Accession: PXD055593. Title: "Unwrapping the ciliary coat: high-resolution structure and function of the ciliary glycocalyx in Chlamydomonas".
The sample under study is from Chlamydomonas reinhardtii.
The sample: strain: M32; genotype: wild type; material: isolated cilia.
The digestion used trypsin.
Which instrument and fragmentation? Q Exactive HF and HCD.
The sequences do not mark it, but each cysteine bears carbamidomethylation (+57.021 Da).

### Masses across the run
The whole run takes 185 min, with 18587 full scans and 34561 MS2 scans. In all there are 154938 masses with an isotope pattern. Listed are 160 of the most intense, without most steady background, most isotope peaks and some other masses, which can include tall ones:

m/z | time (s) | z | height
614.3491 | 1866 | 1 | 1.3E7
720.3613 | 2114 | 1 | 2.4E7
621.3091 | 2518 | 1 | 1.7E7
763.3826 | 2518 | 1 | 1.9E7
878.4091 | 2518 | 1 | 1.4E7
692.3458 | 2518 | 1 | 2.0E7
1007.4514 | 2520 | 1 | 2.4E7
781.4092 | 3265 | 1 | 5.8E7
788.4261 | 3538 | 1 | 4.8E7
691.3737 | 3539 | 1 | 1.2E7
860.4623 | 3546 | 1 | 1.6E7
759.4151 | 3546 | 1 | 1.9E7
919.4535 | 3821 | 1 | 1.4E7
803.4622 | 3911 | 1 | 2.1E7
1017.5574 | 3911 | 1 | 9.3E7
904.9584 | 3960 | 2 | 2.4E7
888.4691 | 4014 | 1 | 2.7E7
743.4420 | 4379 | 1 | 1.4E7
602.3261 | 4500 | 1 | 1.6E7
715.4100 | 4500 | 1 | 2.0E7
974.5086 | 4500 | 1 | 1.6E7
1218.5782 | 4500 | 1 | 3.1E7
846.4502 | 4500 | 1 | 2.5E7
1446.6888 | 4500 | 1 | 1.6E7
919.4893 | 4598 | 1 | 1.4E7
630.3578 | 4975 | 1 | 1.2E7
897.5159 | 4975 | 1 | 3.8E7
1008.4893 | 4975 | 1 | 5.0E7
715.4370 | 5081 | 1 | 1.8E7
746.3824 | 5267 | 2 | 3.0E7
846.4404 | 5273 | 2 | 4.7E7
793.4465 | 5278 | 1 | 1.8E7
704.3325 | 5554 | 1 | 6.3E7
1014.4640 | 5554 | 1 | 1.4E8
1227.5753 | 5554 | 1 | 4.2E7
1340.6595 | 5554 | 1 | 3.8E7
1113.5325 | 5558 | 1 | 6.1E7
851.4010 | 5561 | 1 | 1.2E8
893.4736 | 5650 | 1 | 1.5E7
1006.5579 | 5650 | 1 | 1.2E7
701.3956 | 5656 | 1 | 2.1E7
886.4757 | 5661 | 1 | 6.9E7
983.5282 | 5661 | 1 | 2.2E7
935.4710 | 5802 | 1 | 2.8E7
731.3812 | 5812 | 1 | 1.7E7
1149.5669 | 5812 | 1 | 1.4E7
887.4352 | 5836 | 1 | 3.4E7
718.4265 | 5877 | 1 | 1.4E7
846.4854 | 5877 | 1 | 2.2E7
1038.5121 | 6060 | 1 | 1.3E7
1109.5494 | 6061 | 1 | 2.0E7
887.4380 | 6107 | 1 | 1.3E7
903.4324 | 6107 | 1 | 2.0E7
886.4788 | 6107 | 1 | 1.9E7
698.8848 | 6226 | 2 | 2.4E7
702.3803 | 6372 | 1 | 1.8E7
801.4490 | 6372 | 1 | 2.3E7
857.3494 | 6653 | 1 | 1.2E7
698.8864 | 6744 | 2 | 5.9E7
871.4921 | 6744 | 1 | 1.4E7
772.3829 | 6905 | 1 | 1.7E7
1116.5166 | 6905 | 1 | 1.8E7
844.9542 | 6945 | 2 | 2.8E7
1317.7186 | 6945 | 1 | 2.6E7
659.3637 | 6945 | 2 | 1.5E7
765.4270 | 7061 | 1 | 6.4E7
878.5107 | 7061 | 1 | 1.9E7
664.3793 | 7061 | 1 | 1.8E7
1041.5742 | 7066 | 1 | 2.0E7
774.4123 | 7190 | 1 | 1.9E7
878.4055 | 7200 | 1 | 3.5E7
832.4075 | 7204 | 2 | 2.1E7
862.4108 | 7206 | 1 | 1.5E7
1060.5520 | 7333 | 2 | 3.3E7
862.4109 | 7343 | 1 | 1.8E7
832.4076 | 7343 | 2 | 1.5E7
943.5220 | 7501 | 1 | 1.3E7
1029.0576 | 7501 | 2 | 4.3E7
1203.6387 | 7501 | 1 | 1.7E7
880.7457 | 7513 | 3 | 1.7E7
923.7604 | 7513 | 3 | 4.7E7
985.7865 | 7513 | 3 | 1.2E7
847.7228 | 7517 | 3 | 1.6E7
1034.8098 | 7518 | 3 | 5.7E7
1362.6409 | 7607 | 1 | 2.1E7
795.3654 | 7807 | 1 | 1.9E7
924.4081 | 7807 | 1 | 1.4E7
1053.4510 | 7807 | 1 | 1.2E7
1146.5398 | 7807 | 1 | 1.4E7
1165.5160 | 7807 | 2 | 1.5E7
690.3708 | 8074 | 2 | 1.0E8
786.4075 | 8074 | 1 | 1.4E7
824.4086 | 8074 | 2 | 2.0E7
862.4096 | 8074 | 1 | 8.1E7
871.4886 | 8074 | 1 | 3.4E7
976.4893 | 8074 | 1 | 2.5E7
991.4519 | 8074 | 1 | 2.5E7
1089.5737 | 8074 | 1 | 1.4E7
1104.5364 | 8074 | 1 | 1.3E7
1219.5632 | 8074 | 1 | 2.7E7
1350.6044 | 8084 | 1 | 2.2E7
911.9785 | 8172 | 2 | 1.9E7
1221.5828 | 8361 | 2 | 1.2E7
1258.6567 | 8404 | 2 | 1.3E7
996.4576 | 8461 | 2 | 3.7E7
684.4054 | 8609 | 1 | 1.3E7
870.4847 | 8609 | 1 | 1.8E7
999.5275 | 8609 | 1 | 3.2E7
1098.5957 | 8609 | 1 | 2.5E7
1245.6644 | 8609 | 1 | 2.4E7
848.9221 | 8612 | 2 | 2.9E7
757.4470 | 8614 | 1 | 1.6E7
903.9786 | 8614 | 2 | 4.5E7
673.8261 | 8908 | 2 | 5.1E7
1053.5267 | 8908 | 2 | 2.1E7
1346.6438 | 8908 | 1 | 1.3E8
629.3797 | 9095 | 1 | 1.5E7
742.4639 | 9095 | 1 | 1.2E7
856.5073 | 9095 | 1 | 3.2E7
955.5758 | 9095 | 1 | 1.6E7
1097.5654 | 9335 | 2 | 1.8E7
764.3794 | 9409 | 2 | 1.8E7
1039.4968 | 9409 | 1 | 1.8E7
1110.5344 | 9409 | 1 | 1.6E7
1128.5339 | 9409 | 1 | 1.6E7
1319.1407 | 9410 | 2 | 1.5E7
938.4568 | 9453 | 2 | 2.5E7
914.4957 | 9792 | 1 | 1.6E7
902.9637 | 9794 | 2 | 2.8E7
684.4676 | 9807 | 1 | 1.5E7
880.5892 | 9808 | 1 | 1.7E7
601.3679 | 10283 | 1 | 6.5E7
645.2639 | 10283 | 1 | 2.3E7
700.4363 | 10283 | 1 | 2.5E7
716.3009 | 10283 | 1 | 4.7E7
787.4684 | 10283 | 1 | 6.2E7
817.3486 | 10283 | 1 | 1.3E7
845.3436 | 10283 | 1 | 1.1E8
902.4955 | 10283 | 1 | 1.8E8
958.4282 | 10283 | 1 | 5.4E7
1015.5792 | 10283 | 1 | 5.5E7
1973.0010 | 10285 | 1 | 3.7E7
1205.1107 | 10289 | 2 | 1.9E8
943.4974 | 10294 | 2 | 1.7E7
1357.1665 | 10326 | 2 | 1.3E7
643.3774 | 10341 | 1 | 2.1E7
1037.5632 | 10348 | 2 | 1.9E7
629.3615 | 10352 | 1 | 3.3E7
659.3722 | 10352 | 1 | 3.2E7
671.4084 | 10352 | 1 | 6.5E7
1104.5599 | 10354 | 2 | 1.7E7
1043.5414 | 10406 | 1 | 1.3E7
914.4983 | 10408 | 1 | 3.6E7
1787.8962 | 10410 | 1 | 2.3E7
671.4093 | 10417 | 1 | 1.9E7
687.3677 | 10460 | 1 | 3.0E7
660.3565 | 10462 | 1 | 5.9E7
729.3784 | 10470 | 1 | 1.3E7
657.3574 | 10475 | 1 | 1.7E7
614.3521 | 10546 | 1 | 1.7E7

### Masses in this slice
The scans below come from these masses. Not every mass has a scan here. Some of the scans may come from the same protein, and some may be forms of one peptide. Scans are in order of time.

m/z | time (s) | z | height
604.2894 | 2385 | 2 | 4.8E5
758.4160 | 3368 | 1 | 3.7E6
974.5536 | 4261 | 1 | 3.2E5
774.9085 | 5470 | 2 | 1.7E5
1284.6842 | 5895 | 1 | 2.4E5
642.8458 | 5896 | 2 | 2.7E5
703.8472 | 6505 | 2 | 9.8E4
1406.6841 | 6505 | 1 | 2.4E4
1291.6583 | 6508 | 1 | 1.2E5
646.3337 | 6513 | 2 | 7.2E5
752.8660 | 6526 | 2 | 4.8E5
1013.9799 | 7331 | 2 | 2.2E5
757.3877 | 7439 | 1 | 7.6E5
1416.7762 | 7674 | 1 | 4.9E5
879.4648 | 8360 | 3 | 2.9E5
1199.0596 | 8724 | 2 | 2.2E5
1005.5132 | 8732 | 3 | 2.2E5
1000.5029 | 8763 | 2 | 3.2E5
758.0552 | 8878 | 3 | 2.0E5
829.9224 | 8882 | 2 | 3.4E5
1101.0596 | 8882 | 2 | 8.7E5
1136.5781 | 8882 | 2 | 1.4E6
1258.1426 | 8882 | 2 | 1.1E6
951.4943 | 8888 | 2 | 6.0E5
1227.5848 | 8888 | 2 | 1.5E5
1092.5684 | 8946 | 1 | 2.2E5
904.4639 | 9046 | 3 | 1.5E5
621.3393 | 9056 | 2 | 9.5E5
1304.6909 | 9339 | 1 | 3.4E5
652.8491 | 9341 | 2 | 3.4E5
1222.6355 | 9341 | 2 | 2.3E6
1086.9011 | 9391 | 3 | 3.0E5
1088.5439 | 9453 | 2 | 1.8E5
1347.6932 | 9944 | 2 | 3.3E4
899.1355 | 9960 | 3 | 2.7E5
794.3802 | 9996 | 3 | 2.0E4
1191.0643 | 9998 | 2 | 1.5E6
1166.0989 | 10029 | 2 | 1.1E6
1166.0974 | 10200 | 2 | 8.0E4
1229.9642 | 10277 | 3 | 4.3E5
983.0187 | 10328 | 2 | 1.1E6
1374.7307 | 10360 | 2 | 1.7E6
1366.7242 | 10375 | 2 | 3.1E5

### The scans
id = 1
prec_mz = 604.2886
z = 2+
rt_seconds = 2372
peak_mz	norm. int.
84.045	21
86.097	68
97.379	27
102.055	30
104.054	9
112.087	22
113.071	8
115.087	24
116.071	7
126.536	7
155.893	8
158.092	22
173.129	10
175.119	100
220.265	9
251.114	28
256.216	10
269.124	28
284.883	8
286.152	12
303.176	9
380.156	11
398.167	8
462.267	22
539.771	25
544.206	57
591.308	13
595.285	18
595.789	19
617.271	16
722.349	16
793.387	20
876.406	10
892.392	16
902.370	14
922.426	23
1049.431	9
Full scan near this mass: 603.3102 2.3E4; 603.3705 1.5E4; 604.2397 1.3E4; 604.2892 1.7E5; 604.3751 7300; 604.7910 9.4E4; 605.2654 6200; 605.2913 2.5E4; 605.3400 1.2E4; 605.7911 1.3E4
Suggested sequence: EREAMESSIR (99%)
Annotated peaks: imm(E-H2O) 84.045, imm(L/I) 86.097, a1 102.055, imm(M) 104.054, imm(R-NH3) 112.087, y1-NH3 158.092, y1 175.119, b2-NH3 269.124, b2 286.152, b3-NH3 398.167, y4 462.267, y9++ 539.771, y5 591.308, parent-H2O++ 595.285, parent-H2O++ iso1 595.789, b5 617.271, y6 722.349, y7 793.387, b8-H2O 902.370, y8 922.426

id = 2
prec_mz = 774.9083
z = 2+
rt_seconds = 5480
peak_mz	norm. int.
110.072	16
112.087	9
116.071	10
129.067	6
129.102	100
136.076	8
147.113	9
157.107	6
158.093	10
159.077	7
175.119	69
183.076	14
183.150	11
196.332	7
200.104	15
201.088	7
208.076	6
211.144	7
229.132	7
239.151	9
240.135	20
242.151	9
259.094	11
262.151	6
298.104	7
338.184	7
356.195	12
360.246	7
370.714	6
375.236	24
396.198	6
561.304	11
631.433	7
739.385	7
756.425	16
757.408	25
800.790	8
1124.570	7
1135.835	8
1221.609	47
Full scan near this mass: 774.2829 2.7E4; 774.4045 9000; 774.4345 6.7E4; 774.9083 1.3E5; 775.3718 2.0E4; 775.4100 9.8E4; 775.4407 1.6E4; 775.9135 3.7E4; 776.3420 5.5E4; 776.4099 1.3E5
Suggested sequence: AQKPLSSFEADISR (99%)
Annotated peaks: imm(R-NH3) 112.087, y1-H2O 157.107, y1-NH3 158.093, y1 175.119, b2-NH3 183.076, b2 200.104, y2 262.151, y3 375.236, y5 561.304, y13++ 739.385, y10 1124.570, y11 1221.609

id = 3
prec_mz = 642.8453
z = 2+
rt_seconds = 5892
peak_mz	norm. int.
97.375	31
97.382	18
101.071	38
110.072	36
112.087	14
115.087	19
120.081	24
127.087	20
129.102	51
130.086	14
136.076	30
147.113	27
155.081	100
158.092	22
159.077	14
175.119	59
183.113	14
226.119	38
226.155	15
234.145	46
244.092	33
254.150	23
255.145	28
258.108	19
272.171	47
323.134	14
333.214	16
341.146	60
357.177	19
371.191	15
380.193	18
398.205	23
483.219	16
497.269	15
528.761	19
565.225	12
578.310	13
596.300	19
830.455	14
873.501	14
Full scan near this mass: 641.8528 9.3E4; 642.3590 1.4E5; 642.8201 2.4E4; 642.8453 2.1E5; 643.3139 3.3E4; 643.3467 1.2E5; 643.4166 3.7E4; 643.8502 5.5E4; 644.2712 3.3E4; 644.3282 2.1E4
Suggested sequence: PGADAAIIDQVSK (99%)
Annotated peaks: imm(Q) 101.071, a2 127.087, y1-H2O 129.102, y1-NH3 130.086, y1 147.113, b2 155.081, b3 226.119, y2 234.145, internal GAD 244.092, internal ADA 258.108, b4-H2O 323.134, y3 333.214, b4 341.146, internal IDQ 357.177, internal DAAI 371.191, b6 483.219, b7 596.300, y8 873.501

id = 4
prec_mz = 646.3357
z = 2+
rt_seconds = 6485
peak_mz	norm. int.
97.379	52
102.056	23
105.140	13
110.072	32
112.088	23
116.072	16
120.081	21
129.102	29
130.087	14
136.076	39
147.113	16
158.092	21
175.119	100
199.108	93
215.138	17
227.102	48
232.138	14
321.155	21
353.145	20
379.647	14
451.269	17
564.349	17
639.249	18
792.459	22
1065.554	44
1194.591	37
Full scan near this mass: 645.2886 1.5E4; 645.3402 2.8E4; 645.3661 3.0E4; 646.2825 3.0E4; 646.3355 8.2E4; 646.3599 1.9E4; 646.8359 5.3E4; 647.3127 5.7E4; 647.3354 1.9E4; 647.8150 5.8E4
Suggested sequence: PEGSEEVILYR (99%)
Annotated peaks: imm(E) 102.056, imm(R-NH3) 112.088, imm(Y) 136.076, y1-NH3 158.092, y1 175.119, a2 199.108, b2 227.102, y2-NH3 321.155, b4-H2O 353.145, y3 451.269, y4 564.349, y6 792.459, y9 1065.554, y10 1194.591

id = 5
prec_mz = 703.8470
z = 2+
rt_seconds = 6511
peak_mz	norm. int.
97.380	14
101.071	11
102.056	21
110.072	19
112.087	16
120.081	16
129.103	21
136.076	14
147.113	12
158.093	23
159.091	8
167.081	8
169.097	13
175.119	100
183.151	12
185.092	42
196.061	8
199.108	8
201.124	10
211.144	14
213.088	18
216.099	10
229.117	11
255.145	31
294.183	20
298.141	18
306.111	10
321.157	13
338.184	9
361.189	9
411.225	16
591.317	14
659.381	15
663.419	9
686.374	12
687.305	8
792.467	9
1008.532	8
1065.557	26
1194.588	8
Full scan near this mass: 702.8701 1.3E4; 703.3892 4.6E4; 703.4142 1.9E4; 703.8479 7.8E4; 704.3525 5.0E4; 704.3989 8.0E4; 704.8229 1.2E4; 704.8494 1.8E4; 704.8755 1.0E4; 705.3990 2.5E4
Compared with scan 4, the neutral mass is about 115.02 Da heavier. Shared peaks include that scan's y1, y6, y9 and y10.
Suggested sequence: DPEGSEEVILYR (99%)
Annotated peaks: imm(E) 102.056, imm(R-NH3) 112.087, imm(Y) 136.076, y1-NH3 158.093, y1 175.119, a2 185.092, internal EV-CO 201.124, b2 213.088, internal EV 229.117, y2-NH3 321.157, y2 338.184, y5 663.419, y6 792.467, y8 1008.532, y9 1065.557, y10 1194.588

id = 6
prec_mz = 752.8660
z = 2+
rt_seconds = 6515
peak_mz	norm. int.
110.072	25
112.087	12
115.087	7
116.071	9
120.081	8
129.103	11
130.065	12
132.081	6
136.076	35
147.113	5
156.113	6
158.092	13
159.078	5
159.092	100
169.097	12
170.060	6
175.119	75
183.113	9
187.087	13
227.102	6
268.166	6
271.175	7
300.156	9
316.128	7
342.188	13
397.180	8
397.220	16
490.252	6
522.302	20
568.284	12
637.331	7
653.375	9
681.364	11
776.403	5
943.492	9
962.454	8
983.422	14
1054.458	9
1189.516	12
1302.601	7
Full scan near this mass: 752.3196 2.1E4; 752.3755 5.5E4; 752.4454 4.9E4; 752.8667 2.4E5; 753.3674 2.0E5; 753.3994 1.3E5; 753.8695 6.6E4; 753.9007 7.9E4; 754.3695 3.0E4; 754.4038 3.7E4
Suggested sequence: [Gln->pyro-Glu]-QVWEADRDAYIR (98%)
Annotated peaks: imm(R-NH3) 112.087, imm(Y) 136.076, y1-NH3 158.092, imm(W) 159.092, y1 175.119, a2 183.113, y2-NH3 271.175, internal WE 316.128, y6++ 397.220, y8++ 490.252, y4 522.302, y5 637.331, y6-NH3 776.403, b8 983.422, b9 1054.458

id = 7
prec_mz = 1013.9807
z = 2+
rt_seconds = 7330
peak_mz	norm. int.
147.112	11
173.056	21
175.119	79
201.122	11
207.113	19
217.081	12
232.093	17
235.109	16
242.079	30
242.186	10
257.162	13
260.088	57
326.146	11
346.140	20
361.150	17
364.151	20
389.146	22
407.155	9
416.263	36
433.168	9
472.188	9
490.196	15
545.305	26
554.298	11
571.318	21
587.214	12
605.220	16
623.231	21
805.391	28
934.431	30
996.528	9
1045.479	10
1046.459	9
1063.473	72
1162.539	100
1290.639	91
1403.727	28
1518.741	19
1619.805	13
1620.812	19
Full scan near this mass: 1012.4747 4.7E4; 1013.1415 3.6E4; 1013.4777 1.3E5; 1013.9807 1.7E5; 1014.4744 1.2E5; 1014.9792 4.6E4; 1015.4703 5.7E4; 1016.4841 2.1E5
Suggested sequence: DGSFTDIKVEEMEEAAVR isolated at M+1 (99%)
Annotated peaks: b2 173.056, y1 175.119, internal SF-CO 207.113, internal TD 217.081, a3 232.093, internal SF 235.109, b3-H2O 242.079, internal IK 242.186, y2-NH3 257.162, b3 260.088, internal FTD-H2O 346.140, internal FTD 364.151, b4-H2O 389.146, b4 407.155, y4 416.263, b5-H2O 490.196, y5 545.305, b6-H2O 605.220, b6 623.231, y7 805.391, y8 934.431, y9 1063.473, y10 1162.539, y11 1290.639, y12 1403.727, y13 1518.741, y14 1619.805, y14 iso1 1620.812

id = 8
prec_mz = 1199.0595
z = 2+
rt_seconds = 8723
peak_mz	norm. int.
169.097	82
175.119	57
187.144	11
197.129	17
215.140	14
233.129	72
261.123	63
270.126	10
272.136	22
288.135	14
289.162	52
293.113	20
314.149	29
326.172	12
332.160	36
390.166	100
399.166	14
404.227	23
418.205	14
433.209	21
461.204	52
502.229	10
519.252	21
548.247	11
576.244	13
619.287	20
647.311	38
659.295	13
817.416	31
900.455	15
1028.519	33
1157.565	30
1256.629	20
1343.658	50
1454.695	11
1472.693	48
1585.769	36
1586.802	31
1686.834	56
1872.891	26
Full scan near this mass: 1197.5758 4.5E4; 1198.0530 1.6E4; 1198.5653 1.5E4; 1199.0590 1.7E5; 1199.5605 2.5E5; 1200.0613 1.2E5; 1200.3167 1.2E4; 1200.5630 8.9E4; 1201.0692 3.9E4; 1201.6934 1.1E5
Suggested sequence: APYEWTLESVEQM[Oxidation]GLGATENR (90%)
Annotated peaks: b2 169.097, y1 175.119, y2-NH3 272.136, y2 289.162, b3-H2O 314.149, b3 332.160, internal PYE 390.166, y3 418.205, a4 433.209, b4 461.204, y4-NH3 502.229, y4 519.252, internal PYEW 576.244, y6 647.311, y8 817.416, y9-CH4SO 900.455, y12-CH4SO 1256.629, y13-CH4SO 1343.658, y14-CH4SO 1472.693, y16-CH4SO 1686.834

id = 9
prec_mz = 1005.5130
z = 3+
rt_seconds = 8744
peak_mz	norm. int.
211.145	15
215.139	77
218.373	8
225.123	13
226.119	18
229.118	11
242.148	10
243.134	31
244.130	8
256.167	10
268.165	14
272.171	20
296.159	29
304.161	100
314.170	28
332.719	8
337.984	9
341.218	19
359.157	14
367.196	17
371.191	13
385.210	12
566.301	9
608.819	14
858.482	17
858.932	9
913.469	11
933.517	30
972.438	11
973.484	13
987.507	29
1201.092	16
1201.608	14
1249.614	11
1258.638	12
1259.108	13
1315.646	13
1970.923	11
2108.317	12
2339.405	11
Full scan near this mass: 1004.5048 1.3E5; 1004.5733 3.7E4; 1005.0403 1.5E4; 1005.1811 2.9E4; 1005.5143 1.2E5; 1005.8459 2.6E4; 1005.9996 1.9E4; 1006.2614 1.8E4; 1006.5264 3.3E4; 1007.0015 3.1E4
Suggested sequence: EIAALDATAAQLESNIADKDDALRVDER isolated at M+1 (45%); EIAALDATAAQ[Deamidated]LESNIADKDDALRVDER (40%)
The extra dalton could be deamidation or an isotope peak.
Annotated peaks for the leading candidate: a2 215.139, b2-H2O 225.123, internal LD 229.118, b2 243.134, internal DK 244.130, internal IAA 256.167, b3-H2O 296.159, y2 304.161, b3 314.170, internal DKD 359.157, b4-H2O 367.196, internal QLE 371.191, b4 385.210, y10++ 608.819, y7 858.482, y15++ 858.932, y22++ 1201.092, y23-H2O++ 1249.614, y23++ 1258.638

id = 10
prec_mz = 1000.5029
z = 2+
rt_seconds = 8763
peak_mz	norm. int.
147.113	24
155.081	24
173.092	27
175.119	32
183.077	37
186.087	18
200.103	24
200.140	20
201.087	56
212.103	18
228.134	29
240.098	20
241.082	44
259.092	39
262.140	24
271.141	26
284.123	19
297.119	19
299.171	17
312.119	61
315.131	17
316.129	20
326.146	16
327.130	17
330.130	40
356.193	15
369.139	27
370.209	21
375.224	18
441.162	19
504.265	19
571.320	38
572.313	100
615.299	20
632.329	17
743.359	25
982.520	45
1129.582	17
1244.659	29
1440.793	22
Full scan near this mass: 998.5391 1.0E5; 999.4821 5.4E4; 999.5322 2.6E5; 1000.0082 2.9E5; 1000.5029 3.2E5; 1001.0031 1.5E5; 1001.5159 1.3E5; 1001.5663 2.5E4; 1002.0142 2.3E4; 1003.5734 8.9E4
Suggested sequence: EAEEAN[Deamidated]IIAAQVQQELDK (55%); EAEEANIIAAQVQQELDK isolated at M+1 (35%)
The extra dalton could be deamidation or an isotope peak.
Annotated peaks for the leading candidate: y1 147.113, a2 173.092, b2-H2O 183.077, b2 201.087, y2 262.140, internal AAQ 271.141, internal AQV 299.171, b3-H2O 312.119, b3 330.130, internal QVQ 356.193, internal AAQV 370.209, y3 375.224, b4-H2O 441.162, y4 504.265, y5-NH3 615.299, y5 632.329, y6-NH3 743.359, y10 1129.582

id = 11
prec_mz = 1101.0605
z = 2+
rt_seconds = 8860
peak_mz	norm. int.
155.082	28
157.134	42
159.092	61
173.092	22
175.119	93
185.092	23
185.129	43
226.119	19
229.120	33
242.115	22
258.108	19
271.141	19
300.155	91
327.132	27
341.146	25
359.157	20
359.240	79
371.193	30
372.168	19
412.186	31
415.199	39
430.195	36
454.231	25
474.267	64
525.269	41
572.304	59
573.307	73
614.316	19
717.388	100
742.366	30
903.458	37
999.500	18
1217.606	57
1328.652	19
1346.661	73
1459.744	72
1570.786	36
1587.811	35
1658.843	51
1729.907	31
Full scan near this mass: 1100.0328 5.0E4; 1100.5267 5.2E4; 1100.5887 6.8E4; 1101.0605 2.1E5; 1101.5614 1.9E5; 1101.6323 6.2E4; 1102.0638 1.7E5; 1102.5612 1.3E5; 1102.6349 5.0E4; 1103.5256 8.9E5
Suggested sequence: ALDATAAQLESNIADKDDALR (99%)
Annotated peaks: internal AT-H2O 155.082, a2 157.134, internal AT 173.092, y1 175.119, b2 185.129, internal LD 229.120, internal AAQ 271.141, b3 300.155, internal DKD 359.157, y3 359.240, b4 371.193, internal ADKD 430.195, b5-H2O 454.231, y4 474.267, b6-H2O 525.269, b7 614.316, y6 717.388, b8 742.366, y8 903.458, y9-NH3 999.500, y11 1217.606, y12-H2O 1328.652, y12 1346.661, y13 1459.744, y14-NH3 1570.786, y14 1587.811, y15 1658.843

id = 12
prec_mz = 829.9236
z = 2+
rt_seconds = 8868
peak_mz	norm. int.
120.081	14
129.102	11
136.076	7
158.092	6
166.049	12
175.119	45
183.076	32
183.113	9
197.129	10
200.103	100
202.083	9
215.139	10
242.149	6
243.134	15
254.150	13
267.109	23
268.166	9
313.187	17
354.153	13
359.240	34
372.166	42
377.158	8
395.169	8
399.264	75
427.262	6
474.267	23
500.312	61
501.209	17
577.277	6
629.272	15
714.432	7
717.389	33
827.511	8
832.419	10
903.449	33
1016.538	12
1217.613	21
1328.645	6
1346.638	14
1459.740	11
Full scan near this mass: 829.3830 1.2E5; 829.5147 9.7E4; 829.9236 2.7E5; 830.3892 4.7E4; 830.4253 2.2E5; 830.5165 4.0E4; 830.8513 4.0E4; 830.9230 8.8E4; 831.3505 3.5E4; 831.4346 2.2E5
Compared with scan 11, this peptide measures about 542.27 Da lighter. The two peak together, so the shorter may have broken off the longer in the ion source. The peaks in common include scan 11's y1, y3, y4, y6, y8, y11 and y13.
Suggested sequence: AQLESNIADKDDALR (99%)
Annotated peaks: y1-NH3 158.092, y1 175.119, b2-NH3 183.076, b2 200.103, internal SN 202.083, internal LE-CO 215.139, internal QL 242.149, internal LE 243.134, b3 313.187, y3 359.240, y4 474.267, y6 717.389, y7 832.419, y8 903.449, y9 1016.538, y11 1217.613, y12-H2O 1328.645, y13 1459.740

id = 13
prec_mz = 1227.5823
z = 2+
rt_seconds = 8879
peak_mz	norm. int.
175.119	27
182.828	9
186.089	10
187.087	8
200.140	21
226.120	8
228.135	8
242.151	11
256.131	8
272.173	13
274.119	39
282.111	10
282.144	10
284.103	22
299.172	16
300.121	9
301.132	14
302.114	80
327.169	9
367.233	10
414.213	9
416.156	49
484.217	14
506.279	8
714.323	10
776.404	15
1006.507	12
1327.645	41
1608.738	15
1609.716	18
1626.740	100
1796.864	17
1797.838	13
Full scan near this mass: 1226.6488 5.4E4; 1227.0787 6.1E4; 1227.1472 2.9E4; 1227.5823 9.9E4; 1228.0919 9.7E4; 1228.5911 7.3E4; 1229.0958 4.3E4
Suggested sequence: DWNIQGLPSDSFSTENGVMVTR isolated at M+1 (90%)
Annotated peaks: y1 175.119, internal QG 186.089, internal NI-CO 200.140, internal NI 228.135, internal IQ 242.151, a2 274.119, internal PSD-H2O 282.111, b2-H2O 284.103, internal IQG 299.172, internal PSD 300.121, internal WN 301.132, b2 302.114, internal WNI 414.213, b3 416.156, y4 506.279, b6 714.323, y7 776.404, y9 1006.507, y12 1327.645, y15-H2O 1608.738, y15-NH3 1609.716, y15 1626.740, y17 1796.864

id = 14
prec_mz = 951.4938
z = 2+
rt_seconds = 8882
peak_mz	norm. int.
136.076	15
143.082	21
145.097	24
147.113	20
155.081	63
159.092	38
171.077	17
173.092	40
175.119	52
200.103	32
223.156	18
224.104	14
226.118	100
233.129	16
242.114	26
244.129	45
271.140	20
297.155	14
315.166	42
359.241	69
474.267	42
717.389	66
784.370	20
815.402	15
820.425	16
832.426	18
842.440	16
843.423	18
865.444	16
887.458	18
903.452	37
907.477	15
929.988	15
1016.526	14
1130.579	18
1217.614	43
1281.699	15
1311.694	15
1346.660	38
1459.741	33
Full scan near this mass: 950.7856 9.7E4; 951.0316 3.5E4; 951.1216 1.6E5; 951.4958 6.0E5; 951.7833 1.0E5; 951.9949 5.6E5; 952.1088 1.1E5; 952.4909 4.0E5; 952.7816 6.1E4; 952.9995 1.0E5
Compared with scan 12, the neutral mass is about 243.14 Da heavier. Recurring here: scan 12's y1, y3, y4, y6, y8, y11 and y13.
Suggested sequence: ATAAQLESNIADKDDALR (99%)
Annotated peaks: internal AA 143.082, a2 145.097, b2-H2O 155.081, b2 173.092, y1 175.119, internal AQ 200.103, b3-H2O 226.118, b3 244.129, internal AAQ 271.140, b4-H2O 297.155, b4 315.166, y3 359.241, y4 474.267, y6 717.389, y16++ 865.444, y8 903.452, y10 1130.579, y11 1217.614, y12 1346.660, y13 1459.741

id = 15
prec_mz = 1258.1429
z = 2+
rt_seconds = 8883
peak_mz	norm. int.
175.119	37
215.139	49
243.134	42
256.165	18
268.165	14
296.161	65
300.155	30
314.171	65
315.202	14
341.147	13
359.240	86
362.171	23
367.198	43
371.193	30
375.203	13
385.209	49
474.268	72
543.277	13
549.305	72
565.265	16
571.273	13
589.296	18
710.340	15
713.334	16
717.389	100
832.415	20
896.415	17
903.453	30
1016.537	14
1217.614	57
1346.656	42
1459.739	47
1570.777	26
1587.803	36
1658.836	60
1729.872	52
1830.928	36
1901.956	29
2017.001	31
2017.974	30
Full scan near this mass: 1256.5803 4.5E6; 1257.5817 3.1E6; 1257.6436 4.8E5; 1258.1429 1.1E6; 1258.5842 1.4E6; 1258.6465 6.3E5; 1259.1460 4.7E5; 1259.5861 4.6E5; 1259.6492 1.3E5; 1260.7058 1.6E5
Suggested sequence: EIAALDATAAQLESNIADKDDALR isolated at M+1 (99%)
Annotated peaks: y1 175.119, a2 215.139, b2 243.134, internal IAA 256.165, b3-H2O 296.161, internal ALD 300.155, b3 314.171, y3 359.240, b4-H2O 367.198, internal QLE 371.193, b4 385.209, y4 474.268, y5 589.296, y6 717.389, y7 832.415, y8 903.453, y9 1016.537, y11 1217.614, y12 1346.656, y13 1459.739, y14-NH3 1570.777, y14 1587.803, y15 1658.836, y16 1729.872, y17 1830.928, y18 1901.956, y19 2017.001

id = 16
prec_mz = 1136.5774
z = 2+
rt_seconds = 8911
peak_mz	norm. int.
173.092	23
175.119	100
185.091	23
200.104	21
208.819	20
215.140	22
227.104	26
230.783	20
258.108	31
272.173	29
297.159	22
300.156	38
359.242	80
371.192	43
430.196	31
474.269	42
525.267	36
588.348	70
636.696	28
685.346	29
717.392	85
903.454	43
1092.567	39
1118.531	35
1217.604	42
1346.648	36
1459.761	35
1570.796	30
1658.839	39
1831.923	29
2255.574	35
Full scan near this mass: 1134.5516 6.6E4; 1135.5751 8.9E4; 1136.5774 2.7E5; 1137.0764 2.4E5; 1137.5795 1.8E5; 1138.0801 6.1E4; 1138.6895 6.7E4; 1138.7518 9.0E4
Against scan 11, this peptide measures about 71.03 Da heavier. The two peak together, so the shorter may have broken off the longer in the ion source. Shared peaks include that scan's y3, y4, y6, y8, y11, y12, y13 and y15. Shifted by that mass: scan 11's b3 to 371.192 (b4 here), b7 to 685.346 (b8 here).
Suggested sequence: AALDATAAQLESNIADKDDALR (99%)
Annotated peaks: internal AT 173.092, y1 175.119, internal AQ 200.104, internal ALD 300.156, y3 359.242, b4 371.192, internal ADKD 430.196, y4 474.269, b6-H2O 525.267, b8 685.346, y6 717.392, y8 903.454, y11 1217.604, y12 1346.648, y13 1459.761, y14-NH3 1570.796, y15 1658.839

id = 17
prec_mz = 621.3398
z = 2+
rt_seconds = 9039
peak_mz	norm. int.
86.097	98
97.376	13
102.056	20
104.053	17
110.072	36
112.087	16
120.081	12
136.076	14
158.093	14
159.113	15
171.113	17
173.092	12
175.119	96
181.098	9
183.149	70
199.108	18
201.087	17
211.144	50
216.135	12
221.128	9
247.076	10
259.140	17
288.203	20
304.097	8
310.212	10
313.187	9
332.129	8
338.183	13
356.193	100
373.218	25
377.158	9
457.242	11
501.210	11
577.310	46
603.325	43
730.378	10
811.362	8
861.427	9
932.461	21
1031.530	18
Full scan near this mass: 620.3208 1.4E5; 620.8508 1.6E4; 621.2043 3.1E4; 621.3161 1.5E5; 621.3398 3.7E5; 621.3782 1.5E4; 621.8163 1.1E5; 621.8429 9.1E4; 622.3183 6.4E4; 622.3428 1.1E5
Suggested sequence: PLVAMEINAQR (99%)
Annotated peaks: imm(L/I) 86.097, imm(E) 102.056, imm(M) 104.053, imm(R-NH3) 112.087, y1-NH3 158.093, internal VA 171.113, y1 175.119, a2 183.149, b2 211.144, b3 310.212, internal AME 332.129, y6 730.378, y7 861.427, y8 932.461, y9 1031.530

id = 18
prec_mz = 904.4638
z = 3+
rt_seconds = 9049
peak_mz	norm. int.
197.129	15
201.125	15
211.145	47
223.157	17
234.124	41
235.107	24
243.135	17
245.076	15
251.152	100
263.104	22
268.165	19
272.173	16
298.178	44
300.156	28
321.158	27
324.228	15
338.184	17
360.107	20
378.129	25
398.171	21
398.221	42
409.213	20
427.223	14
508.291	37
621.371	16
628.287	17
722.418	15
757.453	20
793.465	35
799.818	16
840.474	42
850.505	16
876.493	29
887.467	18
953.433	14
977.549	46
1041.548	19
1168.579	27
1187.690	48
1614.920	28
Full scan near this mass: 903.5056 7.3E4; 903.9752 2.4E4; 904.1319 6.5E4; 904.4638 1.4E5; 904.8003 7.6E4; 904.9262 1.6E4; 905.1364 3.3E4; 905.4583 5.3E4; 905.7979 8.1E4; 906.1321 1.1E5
Suggested sequence: LADFDDEVKPLSEPITM[Oxidation]ATIGIYR isolated at M+1 (90%)
Annotated peaks: b3 300.156, y2-NH3 321.158, y2 338.184, y4 508.291, y5 621.371, y6 722.418, y7 793.465, y8-CH4SO 876.493, y9-CH4SO 977.549, y9 1041.548, y11-CH4SO 1187.690

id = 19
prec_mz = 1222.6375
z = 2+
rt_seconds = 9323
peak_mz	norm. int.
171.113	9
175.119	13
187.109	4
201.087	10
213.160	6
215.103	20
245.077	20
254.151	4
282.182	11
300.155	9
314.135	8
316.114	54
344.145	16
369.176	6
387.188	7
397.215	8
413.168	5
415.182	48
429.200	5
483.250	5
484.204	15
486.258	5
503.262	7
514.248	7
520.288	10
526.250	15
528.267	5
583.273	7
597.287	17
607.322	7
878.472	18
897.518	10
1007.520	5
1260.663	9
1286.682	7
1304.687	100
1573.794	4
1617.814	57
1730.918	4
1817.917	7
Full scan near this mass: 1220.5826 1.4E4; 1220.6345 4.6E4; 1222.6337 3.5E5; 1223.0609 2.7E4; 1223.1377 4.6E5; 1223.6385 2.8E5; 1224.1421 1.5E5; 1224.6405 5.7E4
Suggested sequence: VDEAVLSIPTDPTVEGTLSPTFR (99%)
Annotated peaks: internal AV 171.113, y1 175.119, a2 187.109, internal EA 201.087, internal VL 213.160, b2 215.103, internal DE 245.077, internal EAV 300.155, internal PTD 314.135, internal DEA 316.114, b3 344.145, a4 387.188, b4 415.182, a5 486.258, y4-NH3 503.262, b5 514.248, y4 520.288, y5 607.322, y8 878.472, y9 1007.520, y12-H2O 1286.682, y12 1304.687, y15 1617.814, y17 1817.917

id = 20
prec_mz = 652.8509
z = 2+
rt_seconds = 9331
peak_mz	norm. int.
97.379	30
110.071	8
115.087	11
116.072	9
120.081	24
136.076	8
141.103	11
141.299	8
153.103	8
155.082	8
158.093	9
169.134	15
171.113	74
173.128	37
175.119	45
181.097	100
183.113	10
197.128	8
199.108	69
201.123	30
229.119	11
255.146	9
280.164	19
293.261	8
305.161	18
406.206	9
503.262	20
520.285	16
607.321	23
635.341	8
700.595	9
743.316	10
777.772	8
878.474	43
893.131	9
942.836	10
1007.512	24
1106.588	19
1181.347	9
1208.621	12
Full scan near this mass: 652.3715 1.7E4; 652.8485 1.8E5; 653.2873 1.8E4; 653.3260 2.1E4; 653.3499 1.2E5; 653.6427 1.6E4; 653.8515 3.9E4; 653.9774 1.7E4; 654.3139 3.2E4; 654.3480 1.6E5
Against scan 19, this peptide measures about 1139.57 Da lighter. The two peak together, so the shorter may have broken off the longer in the ion source. Shared peaks include scan 19's y1, y4, y5, y8 and y9.
Suggested sequence: PTVEGTLSPTFR (99%)
Annotated peaks: imm(F) 120.081, y1-NH3 158.093, a2 171.113, internal TV-CO 173.128, y1 175.119, b2-H2O 181.097, internal TV-H2O 183.113, b2 199.108, internal TV 201.123, internal VE 229.119, b3-H2O 280.164, y2-NH3 305.161, y3-NH3 406.206, y4-NH3 503.262, y4 520.285, y5 607.321, y8 878.474, y9 1007.512, y10 1106.588

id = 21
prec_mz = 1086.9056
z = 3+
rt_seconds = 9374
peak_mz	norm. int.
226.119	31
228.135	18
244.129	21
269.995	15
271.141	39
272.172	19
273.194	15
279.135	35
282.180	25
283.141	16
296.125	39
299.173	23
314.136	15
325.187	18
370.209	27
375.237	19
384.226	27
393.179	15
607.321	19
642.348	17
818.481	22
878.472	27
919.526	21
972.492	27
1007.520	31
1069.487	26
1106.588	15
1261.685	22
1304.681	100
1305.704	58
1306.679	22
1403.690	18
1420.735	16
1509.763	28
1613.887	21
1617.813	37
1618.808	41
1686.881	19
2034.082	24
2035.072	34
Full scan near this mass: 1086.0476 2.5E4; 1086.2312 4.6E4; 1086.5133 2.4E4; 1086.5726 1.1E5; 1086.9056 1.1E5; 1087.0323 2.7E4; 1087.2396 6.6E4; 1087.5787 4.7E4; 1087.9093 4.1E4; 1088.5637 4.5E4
Suggested sequence: DKTEALRVDEAVLSIPTDPTVEGTLSPTFR isolated at M+1 (60%)
Annotated peaks: b2-H2O 226.119, b2 244.129, internal PTD-H2O 296.125, internal PTD 314.136, y5 607.321, y8 878.472, y9 1007.520, y10 1106.588, y12 1304.681, y15 1617.813, y15 iso1 1618.808

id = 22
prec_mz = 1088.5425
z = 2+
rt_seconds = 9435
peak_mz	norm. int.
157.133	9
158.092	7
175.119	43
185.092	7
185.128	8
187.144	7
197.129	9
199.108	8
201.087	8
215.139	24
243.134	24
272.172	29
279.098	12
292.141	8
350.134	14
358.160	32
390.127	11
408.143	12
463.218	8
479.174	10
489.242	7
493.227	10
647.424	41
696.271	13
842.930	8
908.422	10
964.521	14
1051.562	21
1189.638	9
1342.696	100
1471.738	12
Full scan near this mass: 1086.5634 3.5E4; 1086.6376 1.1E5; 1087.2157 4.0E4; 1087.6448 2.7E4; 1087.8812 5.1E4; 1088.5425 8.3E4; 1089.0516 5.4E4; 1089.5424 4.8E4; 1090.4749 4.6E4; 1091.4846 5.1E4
Suggested sequence: LEDYALEPGHSAMDLVLFR (90%)
Annotated peaks: internal AL-CO 157.133, y1-NH3 158.092, y1 175.119, internal AL 185.128, a2 215.139, b2 243.134, internal DY 279.098, internal PGH 292.141, internal DYA 350.134, b3 358.160, internal EDY-H2O 390.127, internal EDY 408.143, internal DYAL 463.218, internal EDYA 479.174, y5 647.424, y8 964.521, y9 1051.562, y12 1342.696, y13 1471.738

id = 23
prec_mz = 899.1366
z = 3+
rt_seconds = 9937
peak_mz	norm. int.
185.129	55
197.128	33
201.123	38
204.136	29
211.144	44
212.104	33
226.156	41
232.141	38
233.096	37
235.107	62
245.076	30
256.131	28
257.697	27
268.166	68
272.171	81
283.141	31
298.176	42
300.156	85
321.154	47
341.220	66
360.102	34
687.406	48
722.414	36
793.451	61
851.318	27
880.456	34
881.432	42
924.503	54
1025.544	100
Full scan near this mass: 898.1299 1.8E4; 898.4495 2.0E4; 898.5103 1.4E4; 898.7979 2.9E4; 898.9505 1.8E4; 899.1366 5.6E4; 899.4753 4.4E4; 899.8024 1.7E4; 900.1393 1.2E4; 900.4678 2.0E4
Suggested sequence: LADFDDEVKPLSEPITMATIGIYR isolated at M+1 (90%)
Annotated peaks: b2 185.129, internal PLS 298.176, b3 300.156, y2-NH3 321.154, internal DDE 360.102, y6 722.414, y7 793.451, y8 924.503, y9 1025.544

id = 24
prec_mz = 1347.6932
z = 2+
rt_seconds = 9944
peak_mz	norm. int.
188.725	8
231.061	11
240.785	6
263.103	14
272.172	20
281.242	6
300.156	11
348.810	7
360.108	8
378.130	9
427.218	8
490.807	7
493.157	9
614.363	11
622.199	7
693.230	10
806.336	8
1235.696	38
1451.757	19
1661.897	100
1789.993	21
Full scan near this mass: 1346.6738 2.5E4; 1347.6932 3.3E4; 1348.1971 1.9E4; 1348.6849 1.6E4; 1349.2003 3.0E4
Suggested sequence: LADFDDEVKPLSEPITMATIGIYR (90%)
Annotated peaks: internal DD 231.061, internal DF 263.103, b3 300.156, internal DFD 378.130, internal PLSE 427.218, internal DFDD 493.157, y11 1235.696, y13 1451.757, y15 1661.897, y16 1789.993

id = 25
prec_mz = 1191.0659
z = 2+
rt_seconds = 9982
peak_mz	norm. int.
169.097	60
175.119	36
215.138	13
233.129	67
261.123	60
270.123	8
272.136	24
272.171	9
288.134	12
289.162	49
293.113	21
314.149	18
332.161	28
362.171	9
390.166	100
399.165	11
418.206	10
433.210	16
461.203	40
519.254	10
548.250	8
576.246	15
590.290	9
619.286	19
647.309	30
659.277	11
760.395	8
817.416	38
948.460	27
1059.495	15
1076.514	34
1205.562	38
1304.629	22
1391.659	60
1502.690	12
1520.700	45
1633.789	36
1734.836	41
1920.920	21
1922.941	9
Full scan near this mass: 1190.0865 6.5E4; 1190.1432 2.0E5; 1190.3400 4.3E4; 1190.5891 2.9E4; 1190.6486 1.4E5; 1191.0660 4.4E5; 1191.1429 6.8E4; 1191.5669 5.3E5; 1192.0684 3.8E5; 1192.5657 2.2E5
Against scan 8, this peptide measures about 15.99 Da lighter. Recurring here: scan 8's b3, b4, y1, y2, y3, y4, y6 and y8.
Suggested sequence: APYEWTLESVEQMGLGATENR (99%)
Annotated peaks: b2 169.097, y1 175.119, internal TL 215.138, internal PY-CO 233.129, internal PY 261.123, internal WT-H2O 270.123, y2-NH3 272.136, internal WT 288.134, y2 289.162, internal YE 293.113, b3-H2O 314.149, b3 332.161, internal PYE 390.166, y3 418.206, a4 433.210, b4 461.203, y4 519.254, internal PYEW 576.246, y5 590.290, y6 647.309, y7 760.395, y8 817.416, y9 948.460, y10 1076.514, y11 1205.562, y12 1304.629, y13 1391.659, y14-H2O 1502.690, y14 1520.700, y15 1633.789, y17 1920.920

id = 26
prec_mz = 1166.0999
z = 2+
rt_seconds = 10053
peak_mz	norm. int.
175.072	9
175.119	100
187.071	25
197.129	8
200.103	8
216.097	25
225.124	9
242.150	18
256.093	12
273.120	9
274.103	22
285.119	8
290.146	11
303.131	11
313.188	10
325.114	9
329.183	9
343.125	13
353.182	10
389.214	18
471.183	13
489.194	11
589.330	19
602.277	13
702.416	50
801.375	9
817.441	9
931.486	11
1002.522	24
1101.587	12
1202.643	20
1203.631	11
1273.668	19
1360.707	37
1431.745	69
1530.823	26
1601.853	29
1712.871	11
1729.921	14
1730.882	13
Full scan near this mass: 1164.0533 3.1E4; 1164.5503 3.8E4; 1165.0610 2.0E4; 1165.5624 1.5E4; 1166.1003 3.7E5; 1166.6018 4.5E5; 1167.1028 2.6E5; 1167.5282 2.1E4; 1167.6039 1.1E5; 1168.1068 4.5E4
Suggested sequence: DASSQLQAVASATVANDISIVDR (99%)
Annotated peaks: internal SS 175.072, y1 175.119, b2 187.071, internal QA 200.103, internal SQ 216.097, internal QL 242.150, b3-H2O 256.093, y2-NH3 273.120, b3 274.103, internal SSQ-H2O 285.119, y2 290.146, internal SSQ 303.131, internal LQA 313.188, internal SQL 329.183, b4-H2O 343.125, y3 389.214, b5-H2O 471.183, b5 489.194, y5 589.330, b6 602.277, y6 702.416, b8 801.375, y7 817.441, y8 931.486, y9 1002.522, y10 1101.587, y11 1202.643, y12 1273.668, y13 1360.707, y14 1431.745, y15 1530.823, y16 1601.853, y17-NH3 1712.871, y17 1729.921

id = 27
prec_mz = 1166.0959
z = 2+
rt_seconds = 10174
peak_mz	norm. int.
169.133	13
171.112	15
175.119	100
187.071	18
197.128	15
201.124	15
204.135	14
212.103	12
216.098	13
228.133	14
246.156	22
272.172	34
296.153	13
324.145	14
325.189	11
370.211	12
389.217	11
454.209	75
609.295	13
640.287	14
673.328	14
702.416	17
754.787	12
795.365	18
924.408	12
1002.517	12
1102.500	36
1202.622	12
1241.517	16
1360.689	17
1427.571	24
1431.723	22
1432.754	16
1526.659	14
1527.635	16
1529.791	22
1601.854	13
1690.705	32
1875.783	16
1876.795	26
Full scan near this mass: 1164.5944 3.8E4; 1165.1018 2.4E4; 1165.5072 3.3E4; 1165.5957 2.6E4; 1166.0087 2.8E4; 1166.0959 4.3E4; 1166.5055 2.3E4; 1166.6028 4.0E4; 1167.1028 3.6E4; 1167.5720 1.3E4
The same precursor as scan 26, but 2 min later. Recurring here: scan 26's y1, y3, y6, y9, y11, y13, y14 and y16.
Suggested sequence: DASSQLQAVASATVANDISIVDR (90%)
Annotated peaks: y1 175.119, b2 187.071, internal QLQ 370.211, y3 389.217, y6 702.416, y9 1002.517, y11 1202.622, y13 1360.689, y14 1431.723, y16 1601.854

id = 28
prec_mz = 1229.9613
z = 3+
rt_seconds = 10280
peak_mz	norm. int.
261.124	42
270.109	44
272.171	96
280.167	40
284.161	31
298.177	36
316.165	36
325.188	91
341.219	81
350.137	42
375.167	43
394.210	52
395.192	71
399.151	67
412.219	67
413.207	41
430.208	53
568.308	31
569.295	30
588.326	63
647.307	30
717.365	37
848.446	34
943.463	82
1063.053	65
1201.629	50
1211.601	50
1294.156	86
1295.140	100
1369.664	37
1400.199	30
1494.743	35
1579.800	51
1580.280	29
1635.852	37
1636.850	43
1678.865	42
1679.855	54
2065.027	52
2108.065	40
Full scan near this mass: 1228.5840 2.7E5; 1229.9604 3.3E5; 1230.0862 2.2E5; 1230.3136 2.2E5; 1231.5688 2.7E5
Suggested sequence: QTISVGITSPDGEYLPFANPVITEGRPEEWLNR isolated at M+2 (60%)
Annotated peaks: internal PDG 270.109, internal PFA 316.165, b3-H2O 325.188, internal GEY 350.137, internal PDGE 399.151, b4-H2O 412.219, b4-NH3 413.207, internal PFAN 430.208, b6-H2O 568.308, b6-NH3 569.295, y4 588.326, y5 717.365, y14++ 848.446, y7 943.463, y18++ 1063.053, y22++ 1294.156, y11-NH3 1369.664, y24++ 1400.199, y14-NH3 1678.865, y14-NH3 iso1 1679.855, y18-NH3 2108.065

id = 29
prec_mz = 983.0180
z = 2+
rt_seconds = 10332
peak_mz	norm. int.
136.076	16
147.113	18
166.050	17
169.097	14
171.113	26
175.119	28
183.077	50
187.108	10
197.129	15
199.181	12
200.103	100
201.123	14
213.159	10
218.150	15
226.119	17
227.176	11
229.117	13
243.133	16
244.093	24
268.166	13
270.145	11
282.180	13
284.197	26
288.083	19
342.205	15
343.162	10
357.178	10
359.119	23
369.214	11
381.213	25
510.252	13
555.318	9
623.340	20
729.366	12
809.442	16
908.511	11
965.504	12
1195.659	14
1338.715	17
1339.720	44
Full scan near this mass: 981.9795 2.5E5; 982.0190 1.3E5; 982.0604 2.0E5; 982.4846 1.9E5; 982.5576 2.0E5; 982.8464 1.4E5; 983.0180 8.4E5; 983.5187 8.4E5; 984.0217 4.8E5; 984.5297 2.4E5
Suggested sequence: AQLDDGAVSSIVSVLEYAK (99%)
Annotated peaks: imm(Y) 136.076, y1 147.113, internal VS-H2O 169.097, internal AV 171.113, b2-NH3 183.077, internal VS 187.108, b2 200.103, y2-NH3 201.123, internal IV 213.159, y2 218.150, internal LD 229.117, internal LE 243.133, internal DGA 244.093, internal DDG 288.083, internal VLE 342.205, internal DGAV 343.162, internal QLD 357.178, internal DDGA 359.119, y3 381.213, y4 510.252, y5 623.340, y7 809.442, y8 908.511, y11 1195.659

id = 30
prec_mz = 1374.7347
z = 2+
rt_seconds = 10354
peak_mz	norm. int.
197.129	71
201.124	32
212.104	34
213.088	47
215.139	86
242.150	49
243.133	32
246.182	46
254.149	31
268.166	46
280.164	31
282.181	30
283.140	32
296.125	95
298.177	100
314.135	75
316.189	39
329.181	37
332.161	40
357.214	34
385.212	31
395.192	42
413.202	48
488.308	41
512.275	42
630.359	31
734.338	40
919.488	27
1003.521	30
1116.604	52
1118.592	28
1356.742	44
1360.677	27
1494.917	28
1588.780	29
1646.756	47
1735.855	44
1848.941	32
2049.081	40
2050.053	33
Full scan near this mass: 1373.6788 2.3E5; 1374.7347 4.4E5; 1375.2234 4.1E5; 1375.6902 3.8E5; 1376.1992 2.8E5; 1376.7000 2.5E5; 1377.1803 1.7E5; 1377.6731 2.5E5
Suggested sequence: IAM[Oxidation]TPAVSLLFEVEDLSQASPATVSR (90%)
Annotated peaks: b3-CH4SO 268.166, b3 332.161, y6 630.359, y10 1003.521, y11 1116.604, y13 1360.677, y15 1588.780, y16 1735.855, y17 1848.941

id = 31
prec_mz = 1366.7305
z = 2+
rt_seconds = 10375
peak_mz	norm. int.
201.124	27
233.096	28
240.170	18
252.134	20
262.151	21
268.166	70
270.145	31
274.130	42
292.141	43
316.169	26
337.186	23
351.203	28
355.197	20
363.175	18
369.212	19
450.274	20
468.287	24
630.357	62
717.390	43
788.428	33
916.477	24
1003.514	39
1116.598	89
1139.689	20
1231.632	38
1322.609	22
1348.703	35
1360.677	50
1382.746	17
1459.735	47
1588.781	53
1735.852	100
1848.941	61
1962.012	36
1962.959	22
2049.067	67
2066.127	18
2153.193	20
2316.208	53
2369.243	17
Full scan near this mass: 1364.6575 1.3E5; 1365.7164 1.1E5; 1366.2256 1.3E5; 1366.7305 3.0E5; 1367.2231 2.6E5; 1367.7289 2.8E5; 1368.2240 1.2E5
Compared with scan 30, the neutral mass is about 16.01 Da lighter. Shared peaks include scan 30's y6, y10, y11, y13, y15, y16 and y17.
Suggested sequence: IAMTPAVSLLFEVEDLSQASPATVSR (90%)
Annotated peaks: internal SL 201.124, internal MT 233.096, internal TPA-H2O 252.134, y2 262.151, internal PAV 268.166, internal TPA 270.145, b3 316.169, internal PAVS 355.197, internal TPAV 369.212, y6 630.357, y7 717.390, y8 788.428, y9 916.477, y10 1003.514, y11 1116.598, y12 1231.632, y13 1360.677, y14 1459.735, y15 1588.781, y16 1735.852, y17 1848.941, y18 1962.012, y19 2049.067, y22 2316.208

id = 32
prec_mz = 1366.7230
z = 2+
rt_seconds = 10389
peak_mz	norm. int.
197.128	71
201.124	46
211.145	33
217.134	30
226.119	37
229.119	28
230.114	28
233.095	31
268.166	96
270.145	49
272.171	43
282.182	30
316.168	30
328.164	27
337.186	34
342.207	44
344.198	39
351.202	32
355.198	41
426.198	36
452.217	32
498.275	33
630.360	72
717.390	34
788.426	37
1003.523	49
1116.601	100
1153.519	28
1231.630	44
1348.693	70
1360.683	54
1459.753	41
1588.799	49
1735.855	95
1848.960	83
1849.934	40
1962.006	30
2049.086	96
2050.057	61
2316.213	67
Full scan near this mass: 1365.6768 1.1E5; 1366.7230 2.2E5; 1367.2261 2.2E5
The same precursor as scan 31 and at about the same time. Shared peaks include that scan's y13, y14, y15, y16, y17, y18, y19 and y22.
Suggested sequence: IAMTPAVSLLFEVEDLSQASPATVSR (99%)
Annotated peaks: internal SL 201.124, internal EV 229.119, internal MT 233.095, internal PAV 268.166, internal TPA 270.145, b3 316.168, y3-NH3 344.198, internal PAVS 355.198, y6 630.360, y7 717.390, y8 788.426, y10 1003.523, y11 1116.601, y12 1231.630, y13 1360.683, y14 1459.753, y15 1588.799, y16 1735.855, y17 1848.960, y18 1962.006, y19 2049.086, y22 2316.213

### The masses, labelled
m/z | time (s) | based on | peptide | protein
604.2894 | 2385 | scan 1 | EREAMESSIR | CHLREDRAFT_24358
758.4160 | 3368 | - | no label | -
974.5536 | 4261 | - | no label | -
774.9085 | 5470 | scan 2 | AQKPLSSFEADISR | DHC10
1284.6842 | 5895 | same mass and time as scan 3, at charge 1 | PGADAAIIDQVSK | DHC10
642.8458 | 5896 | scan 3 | PGADAAIIDQVSK | DHC10
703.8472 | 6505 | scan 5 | DPEGSEEVILYR | DHC10
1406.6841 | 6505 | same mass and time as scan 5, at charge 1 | DPEGSEEVILYR | DHC10
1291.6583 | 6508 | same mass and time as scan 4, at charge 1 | PEGSEEVILYR | DHC10
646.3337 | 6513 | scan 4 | PEGSEEVILYR | DHC10
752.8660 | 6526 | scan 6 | [Gln->pyro-Glu]-QVWEADRDAYIR | DHC10
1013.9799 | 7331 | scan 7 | DGSFTDIKVEEMEEAAVR isolated at M+1 | DHC10
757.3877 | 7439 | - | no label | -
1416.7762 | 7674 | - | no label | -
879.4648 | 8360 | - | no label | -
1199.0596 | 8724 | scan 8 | APYEWTLESVEQM[Oxidation]GLGATENR | CHLREDRAFT_24358
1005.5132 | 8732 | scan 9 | EIAALDATAAQLESNIADKDDALRVDER isolated at M+1 (uncertain) | CHLREDRAFT_24358
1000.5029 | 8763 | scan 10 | EAEEAN[Deamidated]IIAAQVQQELDK (uncertain) | DHC10
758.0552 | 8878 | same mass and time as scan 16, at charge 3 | AALDATAAQLESNIADKDDALR | CHLREDRAFT_24358
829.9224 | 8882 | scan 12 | AQLESNIADKDDALR | CHLREDRAFT_24358
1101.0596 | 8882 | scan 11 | ALDATAAQLESNIADKDDALR | CHLREDRAFT_24358
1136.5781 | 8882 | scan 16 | AALDATAAQLESNIADKDDALR | CHLREDRAFT_24358
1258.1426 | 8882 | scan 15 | EIAALDATAAQLESNIADKDDALR isolated at M+1 | CHLREDRAFT_24358
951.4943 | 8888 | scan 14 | ATAAQLESNIADKDDALR | CHLREDRAFT_24358
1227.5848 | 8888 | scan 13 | DWNIQGLPSDSFSTENGVMVTR isolated at M+1 | DHC10
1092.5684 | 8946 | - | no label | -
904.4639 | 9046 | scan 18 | LADFDDEVKPLSEPITM[Oxidation]ATIGIYR isolated at M+1 | DHC10
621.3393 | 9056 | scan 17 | PLVAMEINAQR | DHC10
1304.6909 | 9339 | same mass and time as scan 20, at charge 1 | PTVEGTLSPTFR | CHLREDRAFT_24358
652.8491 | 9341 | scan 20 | PTVEGTLSPTFR | CHLREDRAFT_24358
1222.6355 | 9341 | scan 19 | VDEAVLSIPTDPTVEGTLSPTFR | CHLREDRAFT_24358
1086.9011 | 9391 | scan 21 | DKTEALRVDEAVLSIPTDPTVEGTLSPTFR isolated at M+1 (uncertain) | CHLREDRAFT_24358, if the peptide is right
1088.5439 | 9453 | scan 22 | LEDYALEPGHSAMDLVLFR | DHC10
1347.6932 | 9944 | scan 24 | LADFDDEVKPLSEPITMATIGIYR | DHC10
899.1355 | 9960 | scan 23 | LADFDDEVKPLSEPITMATIGIYR isolated at M+1 | DHC10
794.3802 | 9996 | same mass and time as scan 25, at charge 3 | APYEWTLESVEQMGLGATENR | CHLREDRAFT_24358
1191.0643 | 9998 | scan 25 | APYEWTLESVEQMGLGATENR | CHLREDRAFT_24358
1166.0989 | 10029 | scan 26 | DASSQLQAVASATVANDISIVDR | CHLREDRAFT_24358
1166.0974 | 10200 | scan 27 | DASSQLQAVASATVANDISIVDR | CHLREDRAFT_24358
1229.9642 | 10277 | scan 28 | QTISVGITSPDGEYLPFANPVITEGRPEEWLNR isolated at M+2 (uncertain) | DHC10, if the peptide is right
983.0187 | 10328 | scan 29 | AQLDDGAVSSIVSVLEYAK | DHC10
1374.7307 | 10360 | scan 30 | IAM[Oxidation]TPAVSLLFEVEDLSQASPATVSR | DHC10
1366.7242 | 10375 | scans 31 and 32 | IAMTPAVSLLFEVEDLSQASPATVSR | DHC10

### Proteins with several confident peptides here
- Scans 1, 8, 9, 11, 12, 14, 15, 16, 19, 20, 25, 26 and 27: 11 peptides of Tektin (CHLREDRAFT_24358, A8J8F6). These scans cover residues 32-52, 59-81, 204-226, 384-411 and 461-470 of its 482 residues. Scan 21 may belong here too.
- Scans 2, 3, 4, 5, 6, 7, 10, 13, 17, 18, 22, 23, 24, 29, 30, 31 and 32: 13 peptides of Dynein-1-beta heavy chain, flagellar inner arm I1 complex (DHC10, Q9MBF8). These scans cover residues 252-270, 694-704, 1013-1024, 1029-1042, 1298-1315, 2037-2048, 2241-2266, 2294-2306, 2655-2678, 2806-2824, 3158-3175 and 3451-3472 of its 4513 residues. Scan 28 may belong here too.